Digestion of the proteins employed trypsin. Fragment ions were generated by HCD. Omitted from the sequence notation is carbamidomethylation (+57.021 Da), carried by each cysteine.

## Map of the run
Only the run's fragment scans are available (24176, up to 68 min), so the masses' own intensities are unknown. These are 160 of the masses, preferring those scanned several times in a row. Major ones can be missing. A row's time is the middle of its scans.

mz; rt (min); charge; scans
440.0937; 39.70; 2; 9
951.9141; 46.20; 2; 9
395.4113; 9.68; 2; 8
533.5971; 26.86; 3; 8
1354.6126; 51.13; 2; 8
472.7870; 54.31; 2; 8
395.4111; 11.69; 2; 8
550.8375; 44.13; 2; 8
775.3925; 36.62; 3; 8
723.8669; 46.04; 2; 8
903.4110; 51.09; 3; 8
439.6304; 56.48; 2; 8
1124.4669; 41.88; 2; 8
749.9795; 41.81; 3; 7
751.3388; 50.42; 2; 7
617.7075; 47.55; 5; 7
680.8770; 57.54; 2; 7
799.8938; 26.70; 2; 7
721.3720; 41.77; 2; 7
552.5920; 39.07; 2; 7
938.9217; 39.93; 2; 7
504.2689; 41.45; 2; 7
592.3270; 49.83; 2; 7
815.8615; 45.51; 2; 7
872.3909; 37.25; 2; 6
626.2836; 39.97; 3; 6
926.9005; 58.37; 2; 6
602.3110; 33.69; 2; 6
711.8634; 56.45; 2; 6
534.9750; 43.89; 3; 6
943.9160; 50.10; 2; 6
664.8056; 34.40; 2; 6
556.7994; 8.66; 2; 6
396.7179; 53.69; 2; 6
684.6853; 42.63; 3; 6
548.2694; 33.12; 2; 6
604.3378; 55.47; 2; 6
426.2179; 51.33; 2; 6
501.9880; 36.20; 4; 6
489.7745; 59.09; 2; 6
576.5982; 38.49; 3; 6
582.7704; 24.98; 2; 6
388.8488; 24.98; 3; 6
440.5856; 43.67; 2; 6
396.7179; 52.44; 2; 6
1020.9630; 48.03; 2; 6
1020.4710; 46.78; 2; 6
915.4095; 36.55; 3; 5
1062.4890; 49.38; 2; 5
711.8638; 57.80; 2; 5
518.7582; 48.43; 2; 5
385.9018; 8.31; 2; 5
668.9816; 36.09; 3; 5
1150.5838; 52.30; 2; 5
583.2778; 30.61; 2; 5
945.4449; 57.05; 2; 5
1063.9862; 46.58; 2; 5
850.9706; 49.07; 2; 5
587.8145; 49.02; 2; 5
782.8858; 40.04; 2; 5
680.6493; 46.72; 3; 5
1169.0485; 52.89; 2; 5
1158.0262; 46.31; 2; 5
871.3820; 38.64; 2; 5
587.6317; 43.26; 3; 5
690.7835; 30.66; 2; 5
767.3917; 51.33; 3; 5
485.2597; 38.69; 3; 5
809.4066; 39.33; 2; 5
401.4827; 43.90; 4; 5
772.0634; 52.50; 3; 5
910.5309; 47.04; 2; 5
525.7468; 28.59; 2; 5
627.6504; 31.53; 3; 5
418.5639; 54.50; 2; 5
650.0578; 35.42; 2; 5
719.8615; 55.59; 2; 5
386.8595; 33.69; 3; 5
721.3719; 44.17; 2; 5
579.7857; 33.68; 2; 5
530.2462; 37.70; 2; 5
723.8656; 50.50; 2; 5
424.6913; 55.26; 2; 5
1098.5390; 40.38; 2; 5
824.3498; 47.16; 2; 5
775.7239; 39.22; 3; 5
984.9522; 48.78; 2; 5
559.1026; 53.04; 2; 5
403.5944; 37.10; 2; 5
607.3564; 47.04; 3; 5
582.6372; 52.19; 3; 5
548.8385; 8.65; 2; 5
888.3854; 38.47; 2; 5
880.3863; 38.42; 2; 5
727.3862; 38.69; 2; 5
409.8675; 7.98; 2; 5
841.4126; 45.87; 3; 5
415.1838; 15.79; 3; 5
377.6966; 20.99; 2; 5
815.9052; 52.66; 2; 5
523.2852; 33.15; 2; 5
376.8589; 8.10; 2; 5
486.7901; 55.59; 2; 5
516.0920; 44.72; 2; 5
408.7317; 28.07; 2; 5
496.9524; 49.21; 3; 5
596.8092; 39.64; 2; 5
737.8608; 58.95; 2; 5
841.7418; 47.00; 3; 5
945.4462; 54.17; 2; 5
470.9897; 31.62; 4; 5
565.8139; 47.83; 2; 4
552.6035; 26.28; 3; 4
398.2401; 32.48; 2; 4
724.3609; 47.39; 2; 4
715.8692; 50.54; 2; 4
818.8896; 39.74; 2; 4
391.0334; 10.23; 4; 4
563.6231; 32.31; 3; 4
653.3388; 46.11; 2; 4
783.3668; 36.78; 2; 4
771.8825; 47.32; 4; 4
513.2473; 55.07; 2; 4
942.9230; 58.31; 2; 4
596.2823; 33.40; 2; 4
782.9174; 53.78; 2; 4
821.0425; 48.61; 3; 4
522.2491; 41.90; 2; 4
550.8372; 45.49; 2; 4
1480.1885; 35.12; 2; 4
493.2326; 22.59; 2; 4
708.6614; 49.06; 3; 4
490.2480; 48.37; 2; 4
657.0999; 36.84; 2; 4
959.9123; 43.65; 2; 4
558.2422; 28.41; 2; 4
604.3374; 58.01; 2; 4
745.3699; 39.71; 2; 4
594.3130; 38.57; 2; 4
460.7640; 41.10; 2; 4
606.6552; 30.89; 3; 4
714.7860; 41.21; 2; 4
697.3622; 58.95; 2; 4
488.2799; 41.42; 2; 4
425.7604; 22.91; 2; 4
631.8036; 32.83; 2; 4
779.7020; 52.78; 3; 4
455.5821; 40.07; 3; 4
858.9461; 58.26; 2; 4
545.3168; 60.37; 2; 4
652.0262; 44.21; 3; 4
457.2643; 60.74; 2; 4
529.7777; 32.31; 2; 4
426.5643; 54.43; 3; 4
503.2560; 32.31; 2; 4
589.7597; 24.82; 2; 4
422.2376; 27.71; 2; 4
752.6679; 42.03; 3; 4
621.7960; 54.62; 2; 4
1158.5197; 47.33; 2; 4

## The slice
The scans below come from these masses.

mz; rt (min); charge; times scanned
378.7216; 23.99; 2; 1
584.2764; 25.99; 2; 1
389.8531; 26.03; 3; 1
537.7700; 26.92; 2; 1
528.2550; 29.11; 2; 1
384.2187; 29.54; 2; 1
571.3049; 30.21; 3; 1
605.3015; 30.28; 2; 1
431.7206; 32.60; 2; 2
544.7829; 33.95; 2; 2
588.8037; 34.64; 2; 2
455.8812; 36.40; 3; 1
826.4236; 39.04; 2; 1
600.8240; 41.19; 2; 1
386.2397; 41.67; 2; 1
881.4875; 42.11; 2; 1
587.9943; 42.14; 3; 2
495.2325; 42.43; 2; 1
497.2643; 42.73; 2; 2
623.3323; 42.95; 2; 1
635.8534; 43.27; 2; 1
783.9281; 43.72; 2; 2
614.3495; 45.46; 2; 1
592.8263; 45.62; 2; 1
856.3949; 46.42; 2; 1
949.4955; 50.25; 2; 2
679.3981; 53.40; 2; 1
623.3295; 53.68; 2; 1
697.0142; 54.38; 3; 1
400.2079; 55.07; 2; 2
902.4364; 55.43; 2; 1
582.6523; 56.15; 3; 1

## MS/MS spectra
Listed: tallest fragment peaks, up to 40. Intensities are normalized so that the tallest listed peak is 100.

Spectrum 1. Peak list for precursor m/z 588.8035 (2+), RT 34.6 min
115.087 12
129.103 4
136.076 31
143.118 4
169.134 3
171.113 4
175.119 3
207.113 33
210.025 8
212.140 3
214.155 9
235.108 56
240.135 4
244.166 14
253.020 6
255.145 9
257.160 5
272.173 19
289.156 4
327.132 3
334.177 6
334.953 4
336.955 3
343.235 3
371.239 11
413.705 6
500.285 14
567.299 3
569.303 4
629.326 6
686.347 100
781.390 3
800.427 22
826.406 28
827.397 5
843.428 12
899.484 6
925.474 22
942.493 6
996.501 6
Labelled peaks: 175.119 [y1 +R] | 272.173 [y2 +P] | 371.239 [y3 +V] | 500.285 [y4 +E] | 629.326 [y5 +E] | 686.347 [y6 +G] | 843.428 [y7 +R(cit)] | 942.493 [y8 +V] | 235.108 [b2 +YA] | 334.177 [b3 +V] | 255.145 [y2-NH3] | 826.406 [y7-NH3] | 413.705 [y7-NH3++] | 925.474 [y8-NH3] | 996.501 [y9-NH3] | 207.113 [a2] | 143.118 [int AV-CO] | 171.113 [int AV] | 257.160 [int VR(cit)] | 136.076 [imm. Y]
Ranked matches:
#1 YAVR(cit)GEEVPR (confidence 90%)

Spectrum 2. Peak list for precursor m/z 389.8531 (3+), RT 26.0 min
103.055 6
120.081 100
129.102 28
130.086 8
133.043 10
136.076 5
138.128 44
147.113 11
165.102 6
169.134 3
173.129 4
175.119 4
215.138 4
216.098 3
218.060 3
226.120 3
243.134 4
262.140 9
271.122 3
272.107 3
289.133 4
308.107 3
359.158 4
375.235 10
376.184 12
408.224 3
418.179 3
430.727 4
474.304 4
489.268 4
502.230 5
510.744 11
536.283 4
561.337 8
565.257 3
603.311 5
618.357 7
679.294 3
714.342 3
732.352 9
Labelled peaks: 147.113 [y1 +K] | 262.140 [y2 +D] | 376.184 [y3 +N] | 489.268 [y4 +I] | 603.311 [y5 +N] | 732.352 [y6 +E] | 430.727 [y7++ +K] | 510.744 [y8++ +C] | 308.107 [b2 +FC] | 679.294 [b5 +KEN] | 129.102 [y1-H2O] | 130.086 [y1-NH3] | 359.158 [y3-NH3] | 714.342 [y6-H2O] | 502.230 [y8-NH3++] | 289.133 [int CK] | 418.179 [int CKE] | 120.081 [imm. F] | 133.043 [imm. C(cam)]
Ranked matches:
#1 FCKENINDK (confidence 99%)
Looks chimeric with: CGSVTVR [z=2] - 175.119 [y1] | 218.060 [b2] | 375.235 [y3] | 474.304 [y4] | 561.337 [y5] | 618.357 [y6]

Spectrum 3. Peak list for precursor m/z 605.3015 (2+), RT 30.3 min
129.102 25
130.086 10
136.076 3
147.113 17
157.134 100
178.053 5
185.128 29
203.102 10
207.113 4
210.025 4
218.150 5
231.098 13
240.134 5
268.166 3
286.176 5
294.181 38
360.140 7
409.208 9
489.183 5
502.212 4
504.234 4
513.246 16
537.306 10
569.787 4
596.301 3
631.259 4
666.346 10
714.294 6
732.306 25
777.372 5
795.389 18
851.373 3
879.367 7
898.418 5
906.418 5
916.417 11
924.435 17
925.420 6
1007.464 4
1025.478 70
Labelled peaks: 147.113 [y1 +K] | 294.181 [y2 +F] | 409.208 [y3 +D] | 537.306 [y4 +K] | 666.346 [y5 +E] | 795.389 [y6 +E] | 924.435 [y7 +E] | 1025.478 [y8 +T] | 513.246 [y8++] | 569.787 [y9++ +I] | 185.128 [b2 +AI] | 286.176 [b3 +T] | 129.102 [y1-H2O] | 130.086 [y1-NH3] | 777.372 [y6-H2O] | 906.418 [y7-H2O] | 1007.464 [y8-H2O] | 504.234 [y8-H2O++] | 268.166 [b3-H2O] | 898.418 [b8-H2O] | 157.134 [a2] | 596.301 [parent-H2O++] | 203.102 [int TE-CO] | 231.098 [int TE] | 360.140 [int TEE] | 489.183 [int TEEE] | 502.212 [int EEKD]
Ranked matches:
#1 AITEEEKDFK (confidence 99%)

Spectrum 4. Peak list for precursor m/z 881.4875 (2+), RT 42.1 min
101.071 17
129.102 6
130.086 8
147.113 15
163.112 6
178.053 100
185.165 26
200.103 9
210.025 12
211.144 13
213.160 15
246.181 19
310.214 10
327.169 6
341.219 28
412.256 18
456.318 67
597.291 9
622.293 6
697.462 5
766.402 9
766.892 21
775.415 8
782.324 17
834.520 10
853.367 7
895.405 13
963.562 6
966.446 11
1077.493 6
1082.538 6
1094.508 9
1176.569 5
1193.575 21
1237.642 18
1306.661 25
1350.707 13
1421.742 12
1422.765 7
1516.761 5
Labelled peaks: 147.113 [y1 +K] | 246.181 [y2 +V] | 456.318 [y4 +PL] | 697.462 [y6 +QI] | 834.520 [y7 +H] | 963.562 [y8 +E] | 1237.642 [y10 +CN] | 775.415 [y13++ +QAL] | 213.160 [b2 +LV] | 341.219 [b3 +Q] | 412.256 [b4 +A] | 1193.575 [b10] | 597.291 [b10++] | 1306.661 [b11 +I] | 129.102 [y1-H2O] | 130.086 [y1-NH3] | 766.402 [y13-H2O++] | 766.892 [y13-NH3++] | 185.165 [a2] | 200.103 [int QA] | 211.144 [int IP] | 310.214 [int PLV] | 101.071 [imm. Q]
Ranked matches:
#1 LVQALCNEHQIPLVK (confidence 99%)

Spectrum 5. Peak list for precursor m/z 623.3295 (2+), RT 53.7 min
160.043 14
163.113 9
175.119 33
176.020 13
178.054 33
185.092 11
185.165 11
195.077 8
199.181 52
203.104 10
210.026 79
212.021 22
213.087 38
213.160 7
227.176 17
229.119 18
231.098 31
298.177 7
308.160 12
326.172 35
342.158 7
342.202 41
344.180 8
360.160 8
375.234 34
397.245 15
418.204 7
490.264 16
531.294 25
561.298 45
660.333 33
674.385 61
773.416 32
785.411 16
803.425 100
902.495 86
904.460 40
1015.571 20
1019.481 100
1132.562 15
Labelled peaks: 175.119 [y1 +R] | 418.204 [y3 +QD] | 531.294 [y4 +I] | 660.333 [y5 +E] | 773.416 [y6 +L] | 904.460 [y7 +M] | 1019.481 [y8 +D] | 1132.562 [y9 +L] | 227.176 [b2 +LL] | 342.202 [b3 +D] | 199.181 [a2] | 360.160 [int LDM]
Ranked matches:
#1 LLDMLEIQDR (confidence 99%)
Looks chimeric with: ETIVEIADSIR [z=2] - 231.098 [b2] | 344.180 [b3] | 375.234 [y3] | 490.264 [y4] | 561.298 [y5] | 674.385 [y6] | 803.425 [y7] | 902.495 [y8]

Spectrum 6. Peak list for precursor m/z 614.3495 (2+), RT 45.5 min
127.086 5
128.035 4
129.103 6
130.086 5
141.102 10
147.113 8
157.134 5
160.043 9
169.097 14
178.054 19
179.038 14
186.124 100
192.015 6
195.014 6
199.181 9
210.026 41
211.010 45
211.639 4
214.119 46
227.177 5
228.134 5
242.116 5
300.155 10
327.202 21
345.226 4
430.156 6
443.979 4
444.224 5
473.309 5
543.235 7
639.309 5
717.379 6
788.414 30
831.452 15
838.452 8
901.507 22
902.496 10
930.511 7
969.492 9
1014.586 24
Labelled peaks: 147.113 [y1 +K] | 473.309 [y4 +NIV] | 717.379 [y6 +ED] | 788.414 [y7 +A] | 901.507 [y8 +L] | 1014.586 [y9 +L] | 214.119 [b2 +NV] | 327.202 [b3 +L] | 129.103 [y1-H2O] | 130.086 [y1-NH3] | 186.124 [a2] | 199.181 [int LL-CO] | 227.177 [int LL] | 228.134 [int NI] | 430.156 [int AEDN]
Ranked matches:
#1 NVLLAEDNIVK (confidence 99%)

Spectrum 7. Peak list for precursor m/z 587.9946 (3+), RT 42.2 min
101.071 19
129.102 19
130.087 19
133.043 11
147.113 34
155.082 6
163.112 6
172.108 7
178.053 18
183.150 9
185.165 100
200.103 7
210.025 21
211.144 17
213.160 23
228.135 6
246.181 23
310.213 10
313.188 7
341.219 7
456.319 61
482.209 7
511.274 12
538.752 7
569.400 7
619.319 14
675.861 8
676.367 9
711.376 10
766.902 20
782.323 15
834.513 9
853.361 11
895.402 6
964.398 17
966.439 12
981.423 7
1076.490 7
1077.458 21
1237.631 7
Same neutral mass as scan 4, in a different charge state and at about the same time. Recurring here: that scan's b2, b3, y1, y2, y4, y7 and y10.
Labelled peaks: 147.113 [y1 +K] | 246.181 [y2 +V] | 456.319 [y4 +PL] | 569.400 [y5 +I] | 834.513 [y7 +HQ] | 1237.631 [y10 +CNE] | 619.319 [y10++] | 675.861 [y11++ +L] | 711.376 [y12++ +A] | 213.160 [b2 +LV] | 341.219 [b3 +Q] | 129.102 [y1-H2O] | 130.087 [y1-NH3] | 766.902 [y13-NH3++] | 185.165 [a2] | 172.108 [int QA-CO] | 183.150 [int IP-CO] | 200.103 [int QA] | 211.144 [int IP] | 228.135 [int VQ] | 310.213 [int PLV] | 313.188 [int QAL] | 101.071 [imm. Q] | 133.043 [imm. C(cam)] | 676.367 [y11++ iso1]
Ranked matches:
#1 LVQALCNEHQIPLVK (confidence 99%)

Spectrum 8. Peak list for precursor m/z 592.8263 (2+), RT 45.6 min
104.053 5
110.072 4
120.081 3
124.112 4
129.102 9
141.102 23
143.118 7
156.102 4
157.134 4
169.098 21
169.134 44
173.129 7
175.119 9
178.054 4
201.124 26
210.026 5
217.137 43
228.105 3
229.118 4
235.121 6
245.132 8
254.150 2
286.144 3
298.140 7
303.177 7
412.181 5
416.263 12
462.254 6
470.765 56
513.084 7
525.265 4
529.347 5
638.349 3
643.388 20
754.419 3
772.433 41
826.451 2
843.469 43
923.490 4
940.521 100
Labelled peaks: 175.119 [y1 +R] | 303.177 [y2 +Q] | 416.263 [y3 +L] | 529.347 [y4 +L] | 643.388 [y5 +N] | 772.433 [y6 +E] | 843.469 [y7 +A] | 940.521 [y8 +P] | 470.765 [y8++] | 245.132 [b2 +IM] | 754.419 [y6-H2O] | 826.451 [y7-NH3] | 923.490 [y8-NH3] | 462.254 [y8-NH3++] | 217.137 [a2] | 141.102 [int PA-CO] | 169.098 [int PA] | 298.140 [int PAE] | 412.181 [int PAEN] | 525.265 [int PAENL] | 638.349 [int PAENLL] | 104.053 [imm. M]
Ranked matches:
#1 IMPAENLLQR (confidence 99%)

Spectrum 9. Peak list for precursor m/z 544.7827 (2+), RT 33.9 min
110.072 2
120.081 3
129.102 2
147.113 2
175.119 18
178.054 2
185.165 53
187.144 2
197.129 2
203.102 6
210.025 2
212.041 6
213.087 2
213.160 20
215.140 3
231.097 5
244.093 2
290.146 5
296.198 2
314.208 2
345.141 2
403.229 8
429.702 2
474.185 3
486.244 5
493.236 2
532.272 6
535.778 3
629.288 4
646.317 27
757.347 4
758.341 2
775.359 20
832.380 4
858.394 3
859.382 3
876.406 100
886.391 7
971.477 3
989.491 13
Labelled peaks: 175.119 [y1 +R] | 290.146 [y2 +D] | 403.229 [y3 +I] | 532.272 [y4 +E] | 646.317 [y5 +N] | 775.359 [y6 +E] | 876.406 [y7 +T] | 989.491 [y8 +L] | 213.160 [b2 +VL] | 314.208 [b3 +T] | 629.288 [y5-NH3] | 757.347 [y6-H2O] | 858.394 [y7-H2O] | 859.382 [y7-NH3] | 429.702 [y7-H2O++] | 971.477 [y8-H2O] | 486.244 [y8-H2O++] | 296.198 [b3-H2O] | 185.165 [a2] | 535.778 [parent-H2O++] | 187.144 [int LT-CO] | 197.129 [int LT-H2O] | 203.102 [int TE-CO] | 213.087 [int TE-H2O] | 215.140 [int LT] | 231.097 [int TE] | 244.093 [int EN] | 345.141 [int TEN] | 474.185 [int TENE]
Ranked matches:
#1 VLTENEIDR (confidence 99%)

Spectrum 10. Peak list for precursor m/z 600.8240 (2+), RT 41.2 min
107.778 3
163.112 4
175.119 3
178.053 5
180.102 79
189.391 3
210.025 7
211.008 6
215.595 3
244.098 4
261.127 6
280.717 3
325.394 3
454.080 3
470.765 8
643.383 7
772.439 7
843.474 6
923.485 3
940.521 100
Compared with scan 8, the neutral mass is about 16.00 Da heavier. Recurring here: scan 8's y1, y5, y6, y7, y8 and y8++. Moved by the same mass: scan 8's b2 to 261.127.
Labelled peaks: 175.119 [y1 +R] | 643.383 [y5] | 772.439 [y6 +E] | 843.474 [y7 +A] | 940.521 [y8 +P] | 470.765 [y8++] | 261.127 [b2 +IM(ox)] | 923.485 [y8-NH3]
Ranked matches:
#1 IM(ox)PAENLLQR (confidence 99%)

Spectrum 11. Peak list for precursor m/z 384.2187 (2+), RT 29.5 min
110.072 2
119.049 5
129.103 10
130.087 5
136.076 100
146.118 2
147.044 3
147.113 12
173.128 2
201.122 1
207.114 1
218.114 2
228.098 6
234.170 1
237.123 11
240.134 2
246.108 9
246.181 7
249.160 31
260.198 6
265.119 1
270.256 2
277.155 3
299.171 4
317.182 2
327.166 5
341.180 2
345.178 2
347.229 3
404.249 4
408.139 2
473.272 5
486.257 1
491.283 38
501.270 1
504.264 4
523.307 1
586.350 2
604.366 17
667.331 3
Labelled peaks: 147.113 [y1 +K] | 246.181 [y2 +V] | 347.229 [y3 +T] | 404.249 [y4 +G] | 491.283 [y5 +S] | 604.366 [y6 +L] | 277.155 [b2 +YL] | 129.103 [y1-H2O] | 130.087 [y1-NH3] | 473.272 [y5-H2O] | 249.160 [a2] | 173.128 [int LS-CO] | 201.122 [int LS] | 228.098 [int SGT-H2O] | 246.108 [int SGT] | 345.178 [int SGTV] | 136.076 [imm. Y]
Ranked matches:
#1 YLSGTVK (confidence 95%)

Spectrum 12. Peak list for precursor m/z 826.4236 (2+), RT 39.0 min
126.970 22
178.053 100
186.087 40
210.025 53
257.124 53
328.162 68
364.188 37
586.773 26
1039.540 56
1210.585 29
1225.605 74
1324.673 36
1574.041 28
Labelled peaks: 1039.540 [y9] | 1225.605 [y11 +AD] | 1324.673 [y12 +V] | 186.087 [b2 +NA] | 257.124 [b3 +A] | 328.162 [b4 +A]
Ranked matches:
#1 NAAAVADHCVQILGGR (confidence 90%)

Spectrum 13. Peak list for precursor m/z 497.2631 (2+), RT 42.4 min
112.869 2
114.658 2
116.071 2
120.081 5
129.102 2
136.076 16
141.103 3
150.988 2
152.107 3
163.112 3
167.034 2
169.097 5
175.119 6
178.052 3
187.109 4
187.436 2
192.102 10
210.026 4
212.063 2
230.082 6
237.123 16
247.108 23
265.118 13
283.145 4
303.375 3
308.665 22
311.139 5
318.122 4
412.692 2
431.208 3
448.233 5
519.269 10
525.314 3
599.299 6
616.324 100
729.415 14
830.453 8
Labelled peaks: 175.119 [y1 +R] | 448.233 [y3 +IC] | 519.269 [y4 +A] | 616.324 [y5 +P] | 308.665 [y5++] | 830.453 [y7 +TI] | 265.118 [b2 +YT] | 318.122 [y2-NH3] | 431.208 [y3-NH3] | 599.299 [y5-NH3] | 247.108 [b2-H2O] | 237.123 [a2] | 141.103 [int PA-CO] | 169.097 [int PA] | 136.076 [imm. Y]
Ranked matches:
#1 YTIPAICR (confidence 99%)

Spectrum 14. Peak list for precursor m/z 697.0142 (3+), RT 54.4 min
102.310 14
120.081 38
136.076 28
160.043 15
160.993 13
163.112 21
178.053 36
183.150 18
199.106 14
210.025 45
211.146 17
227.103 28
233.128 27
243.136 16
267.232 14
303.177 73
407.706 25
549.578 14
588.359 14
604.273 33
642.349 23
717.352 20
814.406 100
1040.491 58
Labelled peaks: 303.177 [y2 +QR] | 604.273 [y5 +ADD] | 717.352 [y6 +L] | 814.406 [y7 +P] | 407.706 [y7++] | 1040.491 [y9 +PE] | 243.136 [b2 +LE] | 642.349 [b6] | 183.150 [int PL-CO] | 199.106 [int PE-CO] | 211.146 [int PL] | 227.103 [int PE] | 120.081 [imm. F] | 136.076 [imm. Y]
Ranked matches:
#1 LETAQVFPYPEPLADDQR (confidence 90%)

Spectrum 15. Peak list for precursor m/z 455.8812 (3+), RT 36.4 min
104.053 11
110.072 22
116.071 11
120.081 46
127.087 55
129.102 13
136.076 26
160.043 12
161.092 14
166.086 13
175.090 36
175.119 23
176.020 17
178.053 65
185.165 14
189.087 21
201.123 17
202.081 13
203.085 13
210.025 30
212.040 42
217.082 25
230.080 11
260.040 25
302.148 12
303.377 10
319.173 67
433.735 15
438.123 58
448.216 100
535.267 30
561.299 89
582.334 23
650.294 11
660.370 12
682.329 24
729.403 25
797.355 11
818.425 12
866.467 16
Labelled peaks: 175.119 [y1 +R] | 319.173 [y3 +GS] | 448.216 [y4 +E] | 561.299 [y5 +L] | 660.370 [y6 +V] | 203.085 [b2 +AM] | 302.148 [y3-NH3] | 175.090 [a2] | 104.053 [imm. M]
Ranked matches:
#1 AMSEEGTVLEGSR (confidence 99%)

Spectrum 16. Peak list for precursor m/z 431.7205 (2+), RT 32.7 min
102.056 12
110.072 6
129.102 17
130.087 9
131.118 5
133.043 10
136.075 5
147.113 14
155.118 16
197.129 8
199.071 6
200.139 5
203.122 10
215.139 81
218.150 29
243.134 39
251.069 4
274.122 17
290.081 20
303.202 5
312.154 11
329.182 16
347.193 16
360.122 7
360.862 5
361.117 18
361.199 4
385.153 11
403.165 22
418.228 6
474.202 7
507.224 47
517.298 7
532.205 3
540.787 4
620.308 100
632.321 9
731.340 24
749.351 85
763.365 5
Labelled peaks: 147.113 [y1 +K] | 218.150 [y2 +A] | 347.193 [y3 +E] | 507.224 [y4 +C] | 620.308 [y5 +L] | 749.351 [y6 +E] | 243.134 [b2 +IE] | 129.102 [y1-H2O] | 130.087 [y1-NH3] | 200.139 [y2-H2O] | 329.182 [y3-H2O] | 731.340 [y6-H2O] | 215.139 [a2] | 274.122 [int LC] | 290.081 [int CE] | 361.117 [int CEA] | 385.153 [int ELC-H2O] | 403.165 [int ELC] | 474.202 [int LCEA] | 532.205 [int ELCE] | 102.056 [imm. E] | 133.043 [imm. C(cam)]
Ranked matches:
#1 IELCEAK (confidence 99%)

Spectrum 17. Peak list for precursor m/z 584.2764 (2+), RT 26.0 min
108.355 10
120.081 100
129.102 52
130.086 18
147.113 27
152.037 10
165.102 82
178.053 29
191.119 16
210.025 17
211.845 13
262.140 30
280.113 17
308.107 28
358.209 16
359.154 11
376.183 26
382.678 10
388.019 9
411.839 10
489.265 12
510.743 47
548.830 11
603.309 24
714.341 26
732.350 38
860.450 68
The same neutral mass as scan 2, at another charge and at about the same time. Recurring here: that scan's b2, y1, y2, y3, y4, y5, y6 and y8++.
Labelled peaks: 147.113 [y1 +K] | 262.140 [y2 +D] | 376.183 [y3 +N] | 489.265 [y4 +I] | 603.309 [y5 +N] | 732.350 [y6 +E] | 860.450 [y7 +K] | 510.743 [y8++ +C] | 308.107 [b2 +FC] | 129.102 [y1-H2O] | 130.086 [y1-NH3] | 359.154 [y3-NH3] | 714.341 [y6-H2O] | 280.113 [a2] | 120.081 [imm. F]
Ranked matches:
#1 FCKENINDK (confidence 99%)

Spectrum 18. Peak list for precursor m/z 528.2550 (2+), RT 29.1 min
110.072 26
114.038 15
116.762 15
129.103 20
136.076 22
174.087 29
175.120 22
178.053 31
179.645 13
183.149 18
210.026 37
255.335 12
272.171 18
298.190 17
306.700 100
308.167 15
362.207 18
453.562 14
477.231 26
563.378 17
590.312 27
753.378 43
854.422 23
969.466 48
Labelled peaks: 362.207 [y3 +SQK] | 477.231 [y4 +D] | 590.312 [y5 +L] | 753.378 [y6 +Y] | 854.422 [y7 +T] | 129.103 [y1-H2O] | 174.087 [a2] | 136.076 [imm. Y]
Ranked matches:
#1 NSTYLDSQK (confidence 95%)

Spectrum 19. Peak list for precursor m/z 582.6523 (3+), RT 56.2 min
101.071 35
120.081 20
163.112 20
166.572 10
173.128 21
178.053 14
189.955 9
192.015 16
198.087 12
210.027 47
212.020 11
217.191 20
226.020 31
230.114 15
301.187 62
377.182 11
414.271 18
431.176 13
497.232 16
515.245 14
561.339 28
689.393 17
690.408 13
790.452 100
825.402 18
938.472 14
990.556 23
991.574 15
Labelled peaks: 301.187 [y3 +GPK] | 414.271 [y4 +I] | 561.339 [y5 +F] | 689.393 [y6 +Q] | 790.452 [y7 +T] | 990.556 [y9 +SI] | 515.245 [b5] | 497.232 [b5-H2O] | 825.402 [b8-H2O] | 173.128 [a2] | 230.114 [int TQ] | 377.182 [int TQF] | 101.071 [imm. Q] | 120.081 [imm. F]
Ranked matches:
#1 LSQEGLQSITQFIGPK (confidence 90%)

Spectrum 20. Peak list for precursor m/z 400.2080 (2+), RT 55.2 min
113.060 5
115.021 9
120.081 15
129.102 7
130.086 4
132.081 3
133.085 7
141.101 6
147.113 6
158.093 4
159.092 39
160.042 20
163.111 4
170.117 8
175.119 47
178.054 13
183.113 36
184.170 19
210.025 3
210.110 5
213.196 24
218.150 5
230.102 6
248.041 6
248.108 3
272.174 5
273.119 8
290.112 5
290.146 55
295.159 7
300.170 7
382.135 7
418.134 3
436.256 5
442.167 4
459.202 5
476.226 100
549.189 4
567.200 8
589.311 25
Labelled peaks: no ion series assigned
Ranked matches: unknown

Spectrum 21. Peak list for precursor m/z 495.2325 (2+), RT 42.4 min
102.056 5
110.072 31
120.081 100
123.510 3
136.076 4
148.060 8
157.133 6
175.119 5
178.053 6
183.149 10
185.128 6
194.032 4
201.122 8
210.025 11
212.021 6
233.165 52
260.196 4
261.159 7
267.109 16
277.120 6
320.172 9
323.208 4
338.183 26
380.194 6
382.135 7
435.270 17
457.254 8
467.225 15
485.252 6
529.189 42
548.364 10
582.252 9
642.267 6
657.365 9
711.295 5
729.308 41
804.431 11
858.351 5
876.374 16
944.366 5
Labelled peaks: 148.060 [y1 +E] | 529.189 [y4 +HED] | 642.267 [y5 +L] | 729.308 [y6 +S] | 876.374 [y7 +F] | 261.159 [b2 +LF] | 711.295 [y6-H2O] | 233.165 [a2] | 201.122 [int SL] | 267.109 [int HE] | 320.172 [int SLH-H2O] | 338.183 [int SLH] | 380.194 [int LHE] | 382.135 [int HED] | 467.225 [int SLHE] | 485.252 [int FSLH] | 102.056 [imm. E] | 110.072 [imm. H] | 120.081 [imm. F]
Ranked matches:
#1 LFSLHEDE (confidence 98%)

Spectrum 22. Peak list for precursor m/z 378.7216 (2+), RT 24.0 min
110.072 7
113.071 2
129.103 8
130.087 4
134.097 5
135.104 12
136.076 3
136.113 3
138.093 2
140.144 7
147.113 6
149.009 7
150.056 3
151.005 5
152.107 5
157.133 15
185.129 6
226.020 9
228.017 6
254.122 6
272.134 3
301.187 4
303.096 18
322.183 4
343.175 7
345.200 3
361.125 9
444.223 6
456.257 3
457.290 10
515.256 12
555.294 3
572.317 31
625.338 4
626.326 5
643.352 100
Labelled peaks: 147.113 [y1 +K] | 301.187 [y3 +PG] | 457.290 [y4 +R] | 572.317 [y5 +D] | 643.352 [y6 +A] | 322.183 [y6++] | 185.129 [b2 +IA] | 456.257 [b4 +DR] | 129.103 [y1-H2O] | 130.087 [y1-NH3] | 555.294 [y5-NH3] | 625.338 [y6-H2O] | 626.326 [y6-NH3] | 157.133 [a2] | 272.134 [int DR] | 343.175 [int ADR]
Ranked matches:
#1 IADRPGK (confidence 99%)

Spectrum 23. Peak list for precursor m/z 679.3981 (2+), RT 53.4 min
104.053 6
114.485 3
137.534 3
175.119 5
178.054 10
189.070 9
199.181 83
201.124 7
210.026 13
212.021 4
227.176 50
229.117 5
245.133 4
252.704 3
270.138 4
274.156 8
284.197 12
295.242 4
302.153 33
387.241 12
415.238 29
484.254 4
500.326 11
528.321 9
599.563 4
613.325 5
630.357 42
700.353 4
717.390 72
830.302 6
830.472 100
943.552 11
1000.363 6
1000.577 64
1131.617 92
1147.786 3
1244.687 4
Labelled peaks: 175.119 [y1 +R] | 630.357 [y6] | 717.390 [y7 +S] | 830.472 [y8 +L] | 943.552 [y9 +I] | 1000.577 [y10 +G] | 1131.617 [y11 +M] | 227.176 [b2 +II] | 415.238 [b4 +MG] | 528.321 [b5 +I] | 613.325 [y6-NH3] | 199.181 [a2] | 387.241 [a4] | 500.326 [a5] | 189.070 [int MG] | 201.124 [int LS] | 245.133 [int IM] | 284.197 [int GIL] | 302.153 [int IMG] | 104.053 [imm. M]
Ranked matches:
#1 IIMGILSPTSGIR (confidence 99%)

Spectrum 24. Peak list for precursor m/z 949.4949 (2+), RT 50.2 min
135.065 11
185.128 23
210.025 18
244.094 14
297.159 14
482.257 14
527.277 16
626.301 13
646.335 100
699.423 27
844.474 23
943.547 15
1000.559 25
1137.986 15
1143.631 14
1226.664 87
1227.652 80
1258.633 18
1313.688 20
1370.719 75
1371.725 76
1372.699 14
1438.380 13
Labelled peaks: 646.335 [y6] | 844.474 [y8 +VV] | 943.547 [y9 +V] | 1000.559 [y10 +G] | 1226.664 [y12 +PE] | 1313.688 [y13 +S] | 1370.719 [y14 +G] | 185.128 [b2 +AI] | 527.277 [b5 +ENV] | 244.094 [int EN] | 1371.725 [y14 iso1]
Ranked matches:
#1 AIENVGSPEGVVVPGVMSR picked at isotope +1 (confidence 90%)

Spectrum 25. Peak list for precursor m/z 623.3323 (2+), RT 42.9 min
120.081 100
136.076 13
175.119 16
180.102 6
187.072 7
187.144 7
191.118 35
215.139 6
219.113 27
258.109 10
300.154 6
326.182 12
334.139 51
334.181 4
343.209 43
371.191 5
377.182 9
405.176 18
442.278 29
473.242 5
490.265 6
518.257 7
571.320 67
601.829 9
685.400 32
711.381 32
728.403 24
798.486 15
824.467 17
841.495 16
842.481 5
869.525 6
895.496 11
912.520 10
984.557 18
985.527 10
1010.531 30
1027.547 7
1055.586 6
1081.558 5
Labelled peaks: 175.119 [y1 +R] | 343.209 [y3 +PA] | 442.278 [y4 +V] | 571.320 [y5 +E] | 728.403 [y6 +R(cit)] | 841.495 [y7 +L] | 912.520 [y8 +A] | 1027.547 [y9 +D] | 219.113 [b2 +FA] | 334.139 [b3 +D] | 405.176 [b4 +A] | 518.257 [b5 +L] | 326.182 [y3-NH3] | 711.381 [y6-NH3] | 824.467 [y7-NH3] | 895.496 [y8-NH3] | 1010.531 [y9-NH3] | 1081.558 [y10-NH3] | 191.118 [a2] | 377.182 [a4] | 490.265 [a5] | 187.072 [int AD] | 258.109 [int ADA] | 300.154 [int DAL] | 371.191 [int ADAL] | 120.081 [imm. F]
Ranked matches:
#1 FADALR(cit)EVPAR (confidence 90%)

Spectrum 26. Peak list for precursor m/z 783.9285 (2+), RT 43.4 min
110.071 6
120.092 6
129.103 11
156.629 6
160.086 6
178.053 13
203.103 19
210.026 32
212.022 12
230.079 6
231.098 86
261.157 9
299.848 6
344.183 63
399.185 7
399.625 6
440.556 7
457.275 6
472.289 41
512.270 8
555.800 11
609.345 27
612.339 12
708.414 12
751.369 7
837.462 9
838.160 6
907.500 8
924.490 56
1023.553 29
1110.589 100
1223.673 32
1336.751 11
Labelled peaks: 472.289 [y4] | 609.345 [y5 +H] | 708.414 [y6 +V] | 837.462 [y7 +E] | 924.490 [y8 +S] | 1023.553 [y9 +V] | 1110.589 [y10 +S] | 555.800 [y10++] | 1223.673 [y11 +I] | 612.339 [y11++] | 1336.751 [y12 +L] | 231.098 [b2 +TE] | 344.183 [b3 +L] | 203.103 [a2] | 110.071 [imm. H]
Ranked matches:
#1 TELISVSEVHPSRL (confidence 99%)

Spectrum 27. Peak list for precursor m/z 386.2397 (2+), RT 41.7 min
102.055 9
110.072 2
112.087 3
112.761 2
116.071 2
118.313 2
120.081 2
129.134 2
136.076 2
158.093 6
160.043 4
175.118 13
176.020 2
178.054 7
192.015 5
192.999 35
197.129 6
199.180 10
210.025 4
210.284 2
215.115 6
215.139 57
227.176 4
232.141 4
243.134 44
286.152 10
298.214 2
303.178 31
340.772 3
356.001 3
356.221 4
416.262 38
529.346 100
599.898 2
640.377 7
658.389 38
Labelled peaks: 175.118 [y1 +R] | 232.141 [y2 +G] | 303.178 [y3 +A] | 416.262 [y4 +L] | 529.346 [y5 +L] | 658.389 [y6 +E] | 243.134 [b2 +LE] | 356.221 [b3 +L] | 158.093 [y1-NH3] | 215.115 [y2-NH3] | 286.152 [y3-NH3] | 640.377 [y6-H2O] | 215.139 [a2] | 199.180 [int LL-CO] | 227.176 [int LL] | 298.214 [int LLA] | 102.055 [imm. E] | 112.087 [imm. R-NH3]
Ranked matches:
#1 LELLAGR (confidence 99%)

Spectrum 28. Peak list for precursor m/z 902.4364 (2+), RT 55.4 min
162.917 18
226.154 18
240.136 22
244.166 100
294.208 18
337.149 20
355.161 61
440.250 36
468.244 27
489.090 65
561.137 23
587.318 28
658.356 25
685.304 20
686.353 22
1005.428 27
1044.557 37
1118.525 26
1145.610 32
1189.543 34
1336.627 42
Labelled peaks: 244.166 [y2 +PK] | 1005.428 [y9] | 1118.525 [y10 +L] | 1189.543 [y11 +A] | 1336.627 [y12 +F] | 240.136 [b2 +(pyro)-QK] | 355.161 [b3 +D] | 468.244 [b4 +I] | 686.353 [b6 +FA] | 226.154 [y2-H2O] | 337.149 [b3-H2O] | 440.250 [a4] | 658.356 [a6]
Ranked matches:
#1 (pyro)-QKDIFALDDLSESDPK (confidence 90%)

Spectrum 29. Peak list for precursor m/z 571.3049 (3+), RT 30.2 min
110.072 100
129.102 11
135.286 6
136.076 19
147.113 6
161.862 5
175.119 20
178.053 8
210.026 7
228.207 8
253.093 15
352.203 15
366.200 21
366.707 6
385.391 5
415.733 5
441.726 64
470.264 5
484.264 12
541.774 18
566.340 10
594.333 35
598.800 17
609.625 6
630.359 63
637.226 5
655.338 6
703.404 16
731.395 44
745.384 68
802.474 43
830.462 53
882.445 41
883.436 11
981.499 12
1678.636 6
Labelled peaks: 175.119 [y1 +R] | 630.359 [y6] | 745.384 [y7 +D] | 882.445 [y8 +H] | 441.726 [y8++] | 981.499 [y9 +V] | 594.333 [b5] | 731.395 [b6 +H] | 366.200 [b6++] | 830.462 [b7 +V] | 415.733 [b7++] | 484.264 [b8++ +H] | 541.774 [b9++ +D] | 598.800 [b11++ +GG] | 655.338 [b12++ +I] | 352.203 [b3-NH3] | 566.340 [a5] | 253.093 [int HD] | 110.072 [imm. H]
Ranked matches:
#1 (ac)-AVRPQHVHDGGIVER (confidence 99%)

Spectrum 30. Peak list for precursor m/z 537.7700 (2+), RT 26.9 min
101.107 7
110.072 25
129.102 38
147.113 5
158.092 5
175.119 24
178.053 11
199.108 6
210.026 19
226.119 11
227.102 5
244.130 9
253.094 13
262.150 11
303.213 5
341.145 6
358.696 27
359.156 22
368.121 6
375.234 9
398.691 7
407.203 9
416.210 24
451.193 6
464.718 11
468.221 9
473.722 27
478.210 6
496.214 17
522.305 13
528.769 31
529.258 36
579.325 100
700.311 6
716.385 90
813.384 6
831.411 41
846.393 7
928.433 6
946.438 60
Labelled peaks: 175.119 [y1 +R] | 262.150 [y2 +S] | 375.234 [y3 +I] | 522.305 [y4 +F] | 579.325 [y5 +G] | 716.385 [y6 +H] | 358.696 [y6++] | 831.411 [y7 +D] | 416.210 [y7++] | 946.438 [y8 +D] | 473.722 [y8++] | 244.130 [b2 +KD] | 359.156 [b3 +D] | 496.214 [b4 +H] | 700.311 [b6 +GF] | 813.384 [b7 +I] | 407.203 [b7++] | 158.092 [y1-NH3] | 928.433 [y8-H2O] | 464.718 [y8-H2O++] | 226.119 [b2-H2O] | 227.102 [b2-NH3] | 341.145 [b3-H2O] | 478.210 [b4-H2O] | 101.107 [a1] | 468.221 [a4] | 528.769 [parent-H2O++] | 529.258 [parent-NH3++] | 253.094 [int DH] | 368.121 [int DDH] | 110.072 [imm. H]
Ranked matches:
#1 KDDHGFISR (confidence 99%)

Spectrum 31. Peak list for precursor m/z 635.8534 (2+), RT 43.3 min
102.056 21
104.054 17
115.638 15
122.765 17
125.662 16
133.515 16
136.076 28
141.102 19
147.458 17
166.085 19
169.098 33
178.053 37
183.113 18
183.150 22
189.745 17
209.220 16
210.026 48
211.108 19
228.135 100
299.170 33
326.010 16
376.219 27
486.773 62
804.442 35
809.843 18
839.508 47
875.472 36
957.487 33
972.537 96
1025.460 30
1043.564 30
Labelled peaks: 376.219 [y4] | 804.442 [y8] | 875.472 [y9 +A] | 972.537 [y10 +P] | 486.773 [y10++] | 1043.564 [y11 +A] | 228.135 [b2 +LN] | 299.170 [b3 +A] | 211.108 [b2-NH3] | 141.102 [int AP-CO] | 169.098 [int AP]
Ranked matches:
#1 LNAPASDIISAAK (confidence 90%)

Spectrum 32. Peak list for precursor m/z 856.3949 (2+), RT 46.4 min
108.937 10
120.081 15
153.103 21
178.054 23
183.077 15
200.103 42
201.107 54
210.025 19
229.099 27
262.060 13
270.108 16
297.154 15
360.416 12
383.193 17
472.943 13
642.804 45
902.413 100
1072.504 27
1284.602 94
Labelled peaks: 902.413 [y8] | 1284.602 [y12] | 642.804 [y12++] | 200.103 [b2 +AQ] | 297.154 [b3 +P] | 183.077 [b2-NH3] | 201.107 [int PM-CO] | 229.099 [int PM] | 270.108 [int PDG] | 383.193 [int PDGL]
Ranked matches:
#1 AQPMPDGLPEDIEDGK (confidence 90%)

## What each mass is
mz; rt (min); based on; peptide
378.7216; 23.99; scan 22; IADRPGK
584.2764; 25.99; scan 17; FCKENINDK
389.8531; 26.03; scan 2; FCKENINDK
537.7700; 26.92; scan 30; KDDHGFISR
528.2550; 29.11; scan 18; NSTYLDSQK
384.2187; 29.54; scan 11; YLSGTVK
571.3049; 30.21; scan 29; (ac)-AVRPQHVHDGGIVER
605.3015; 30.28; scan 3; AITEEEKDFK
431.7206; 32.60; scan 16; IELCEAK
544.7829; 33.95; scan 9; VLTENEIDR
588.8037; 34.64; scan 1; YAVR(cit)GEEVPR
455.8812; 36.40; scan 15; AMSEEGTVLEGSR
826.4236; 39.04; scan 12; NAAAVADHCVQILGGR
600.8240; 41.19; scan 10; IM(ox)PAENLLQR
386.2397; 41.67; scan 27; LELLAGR
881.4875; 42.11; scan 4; LVQALCNEHQIPLVK
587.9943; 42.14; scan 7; LVQALCNEHQIPLVK
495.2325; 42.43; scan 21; LFSLHEDE
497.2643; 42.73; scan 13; YTIPAICR
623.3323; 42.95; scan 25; FADALR(cit)EVPAR
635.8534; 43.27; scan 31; LNAPASDIISAAK
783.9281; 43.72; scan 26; TELISVSEVHPSRL
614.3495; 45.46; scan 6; NVLLAEDNIVK
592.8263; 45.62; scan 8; IMPAENLLQR
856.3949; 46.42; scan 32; AQPMPDGLPEDIEDGK
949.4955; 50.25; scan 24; AIENVGSPEGVVVPGVMSR picked at isotope +1
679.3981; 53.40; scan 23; IIMGILSPTSGIR
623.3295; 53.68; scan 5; LLDMLEIQDR
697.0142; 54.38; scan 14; LETAQVFPYPEPLADDQR
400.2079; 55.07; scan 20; unknown
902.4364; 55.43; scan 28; (pyro)-QKDIFALDDLSESDPK
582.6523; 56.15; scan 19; LSQEGLQSITQFIGPK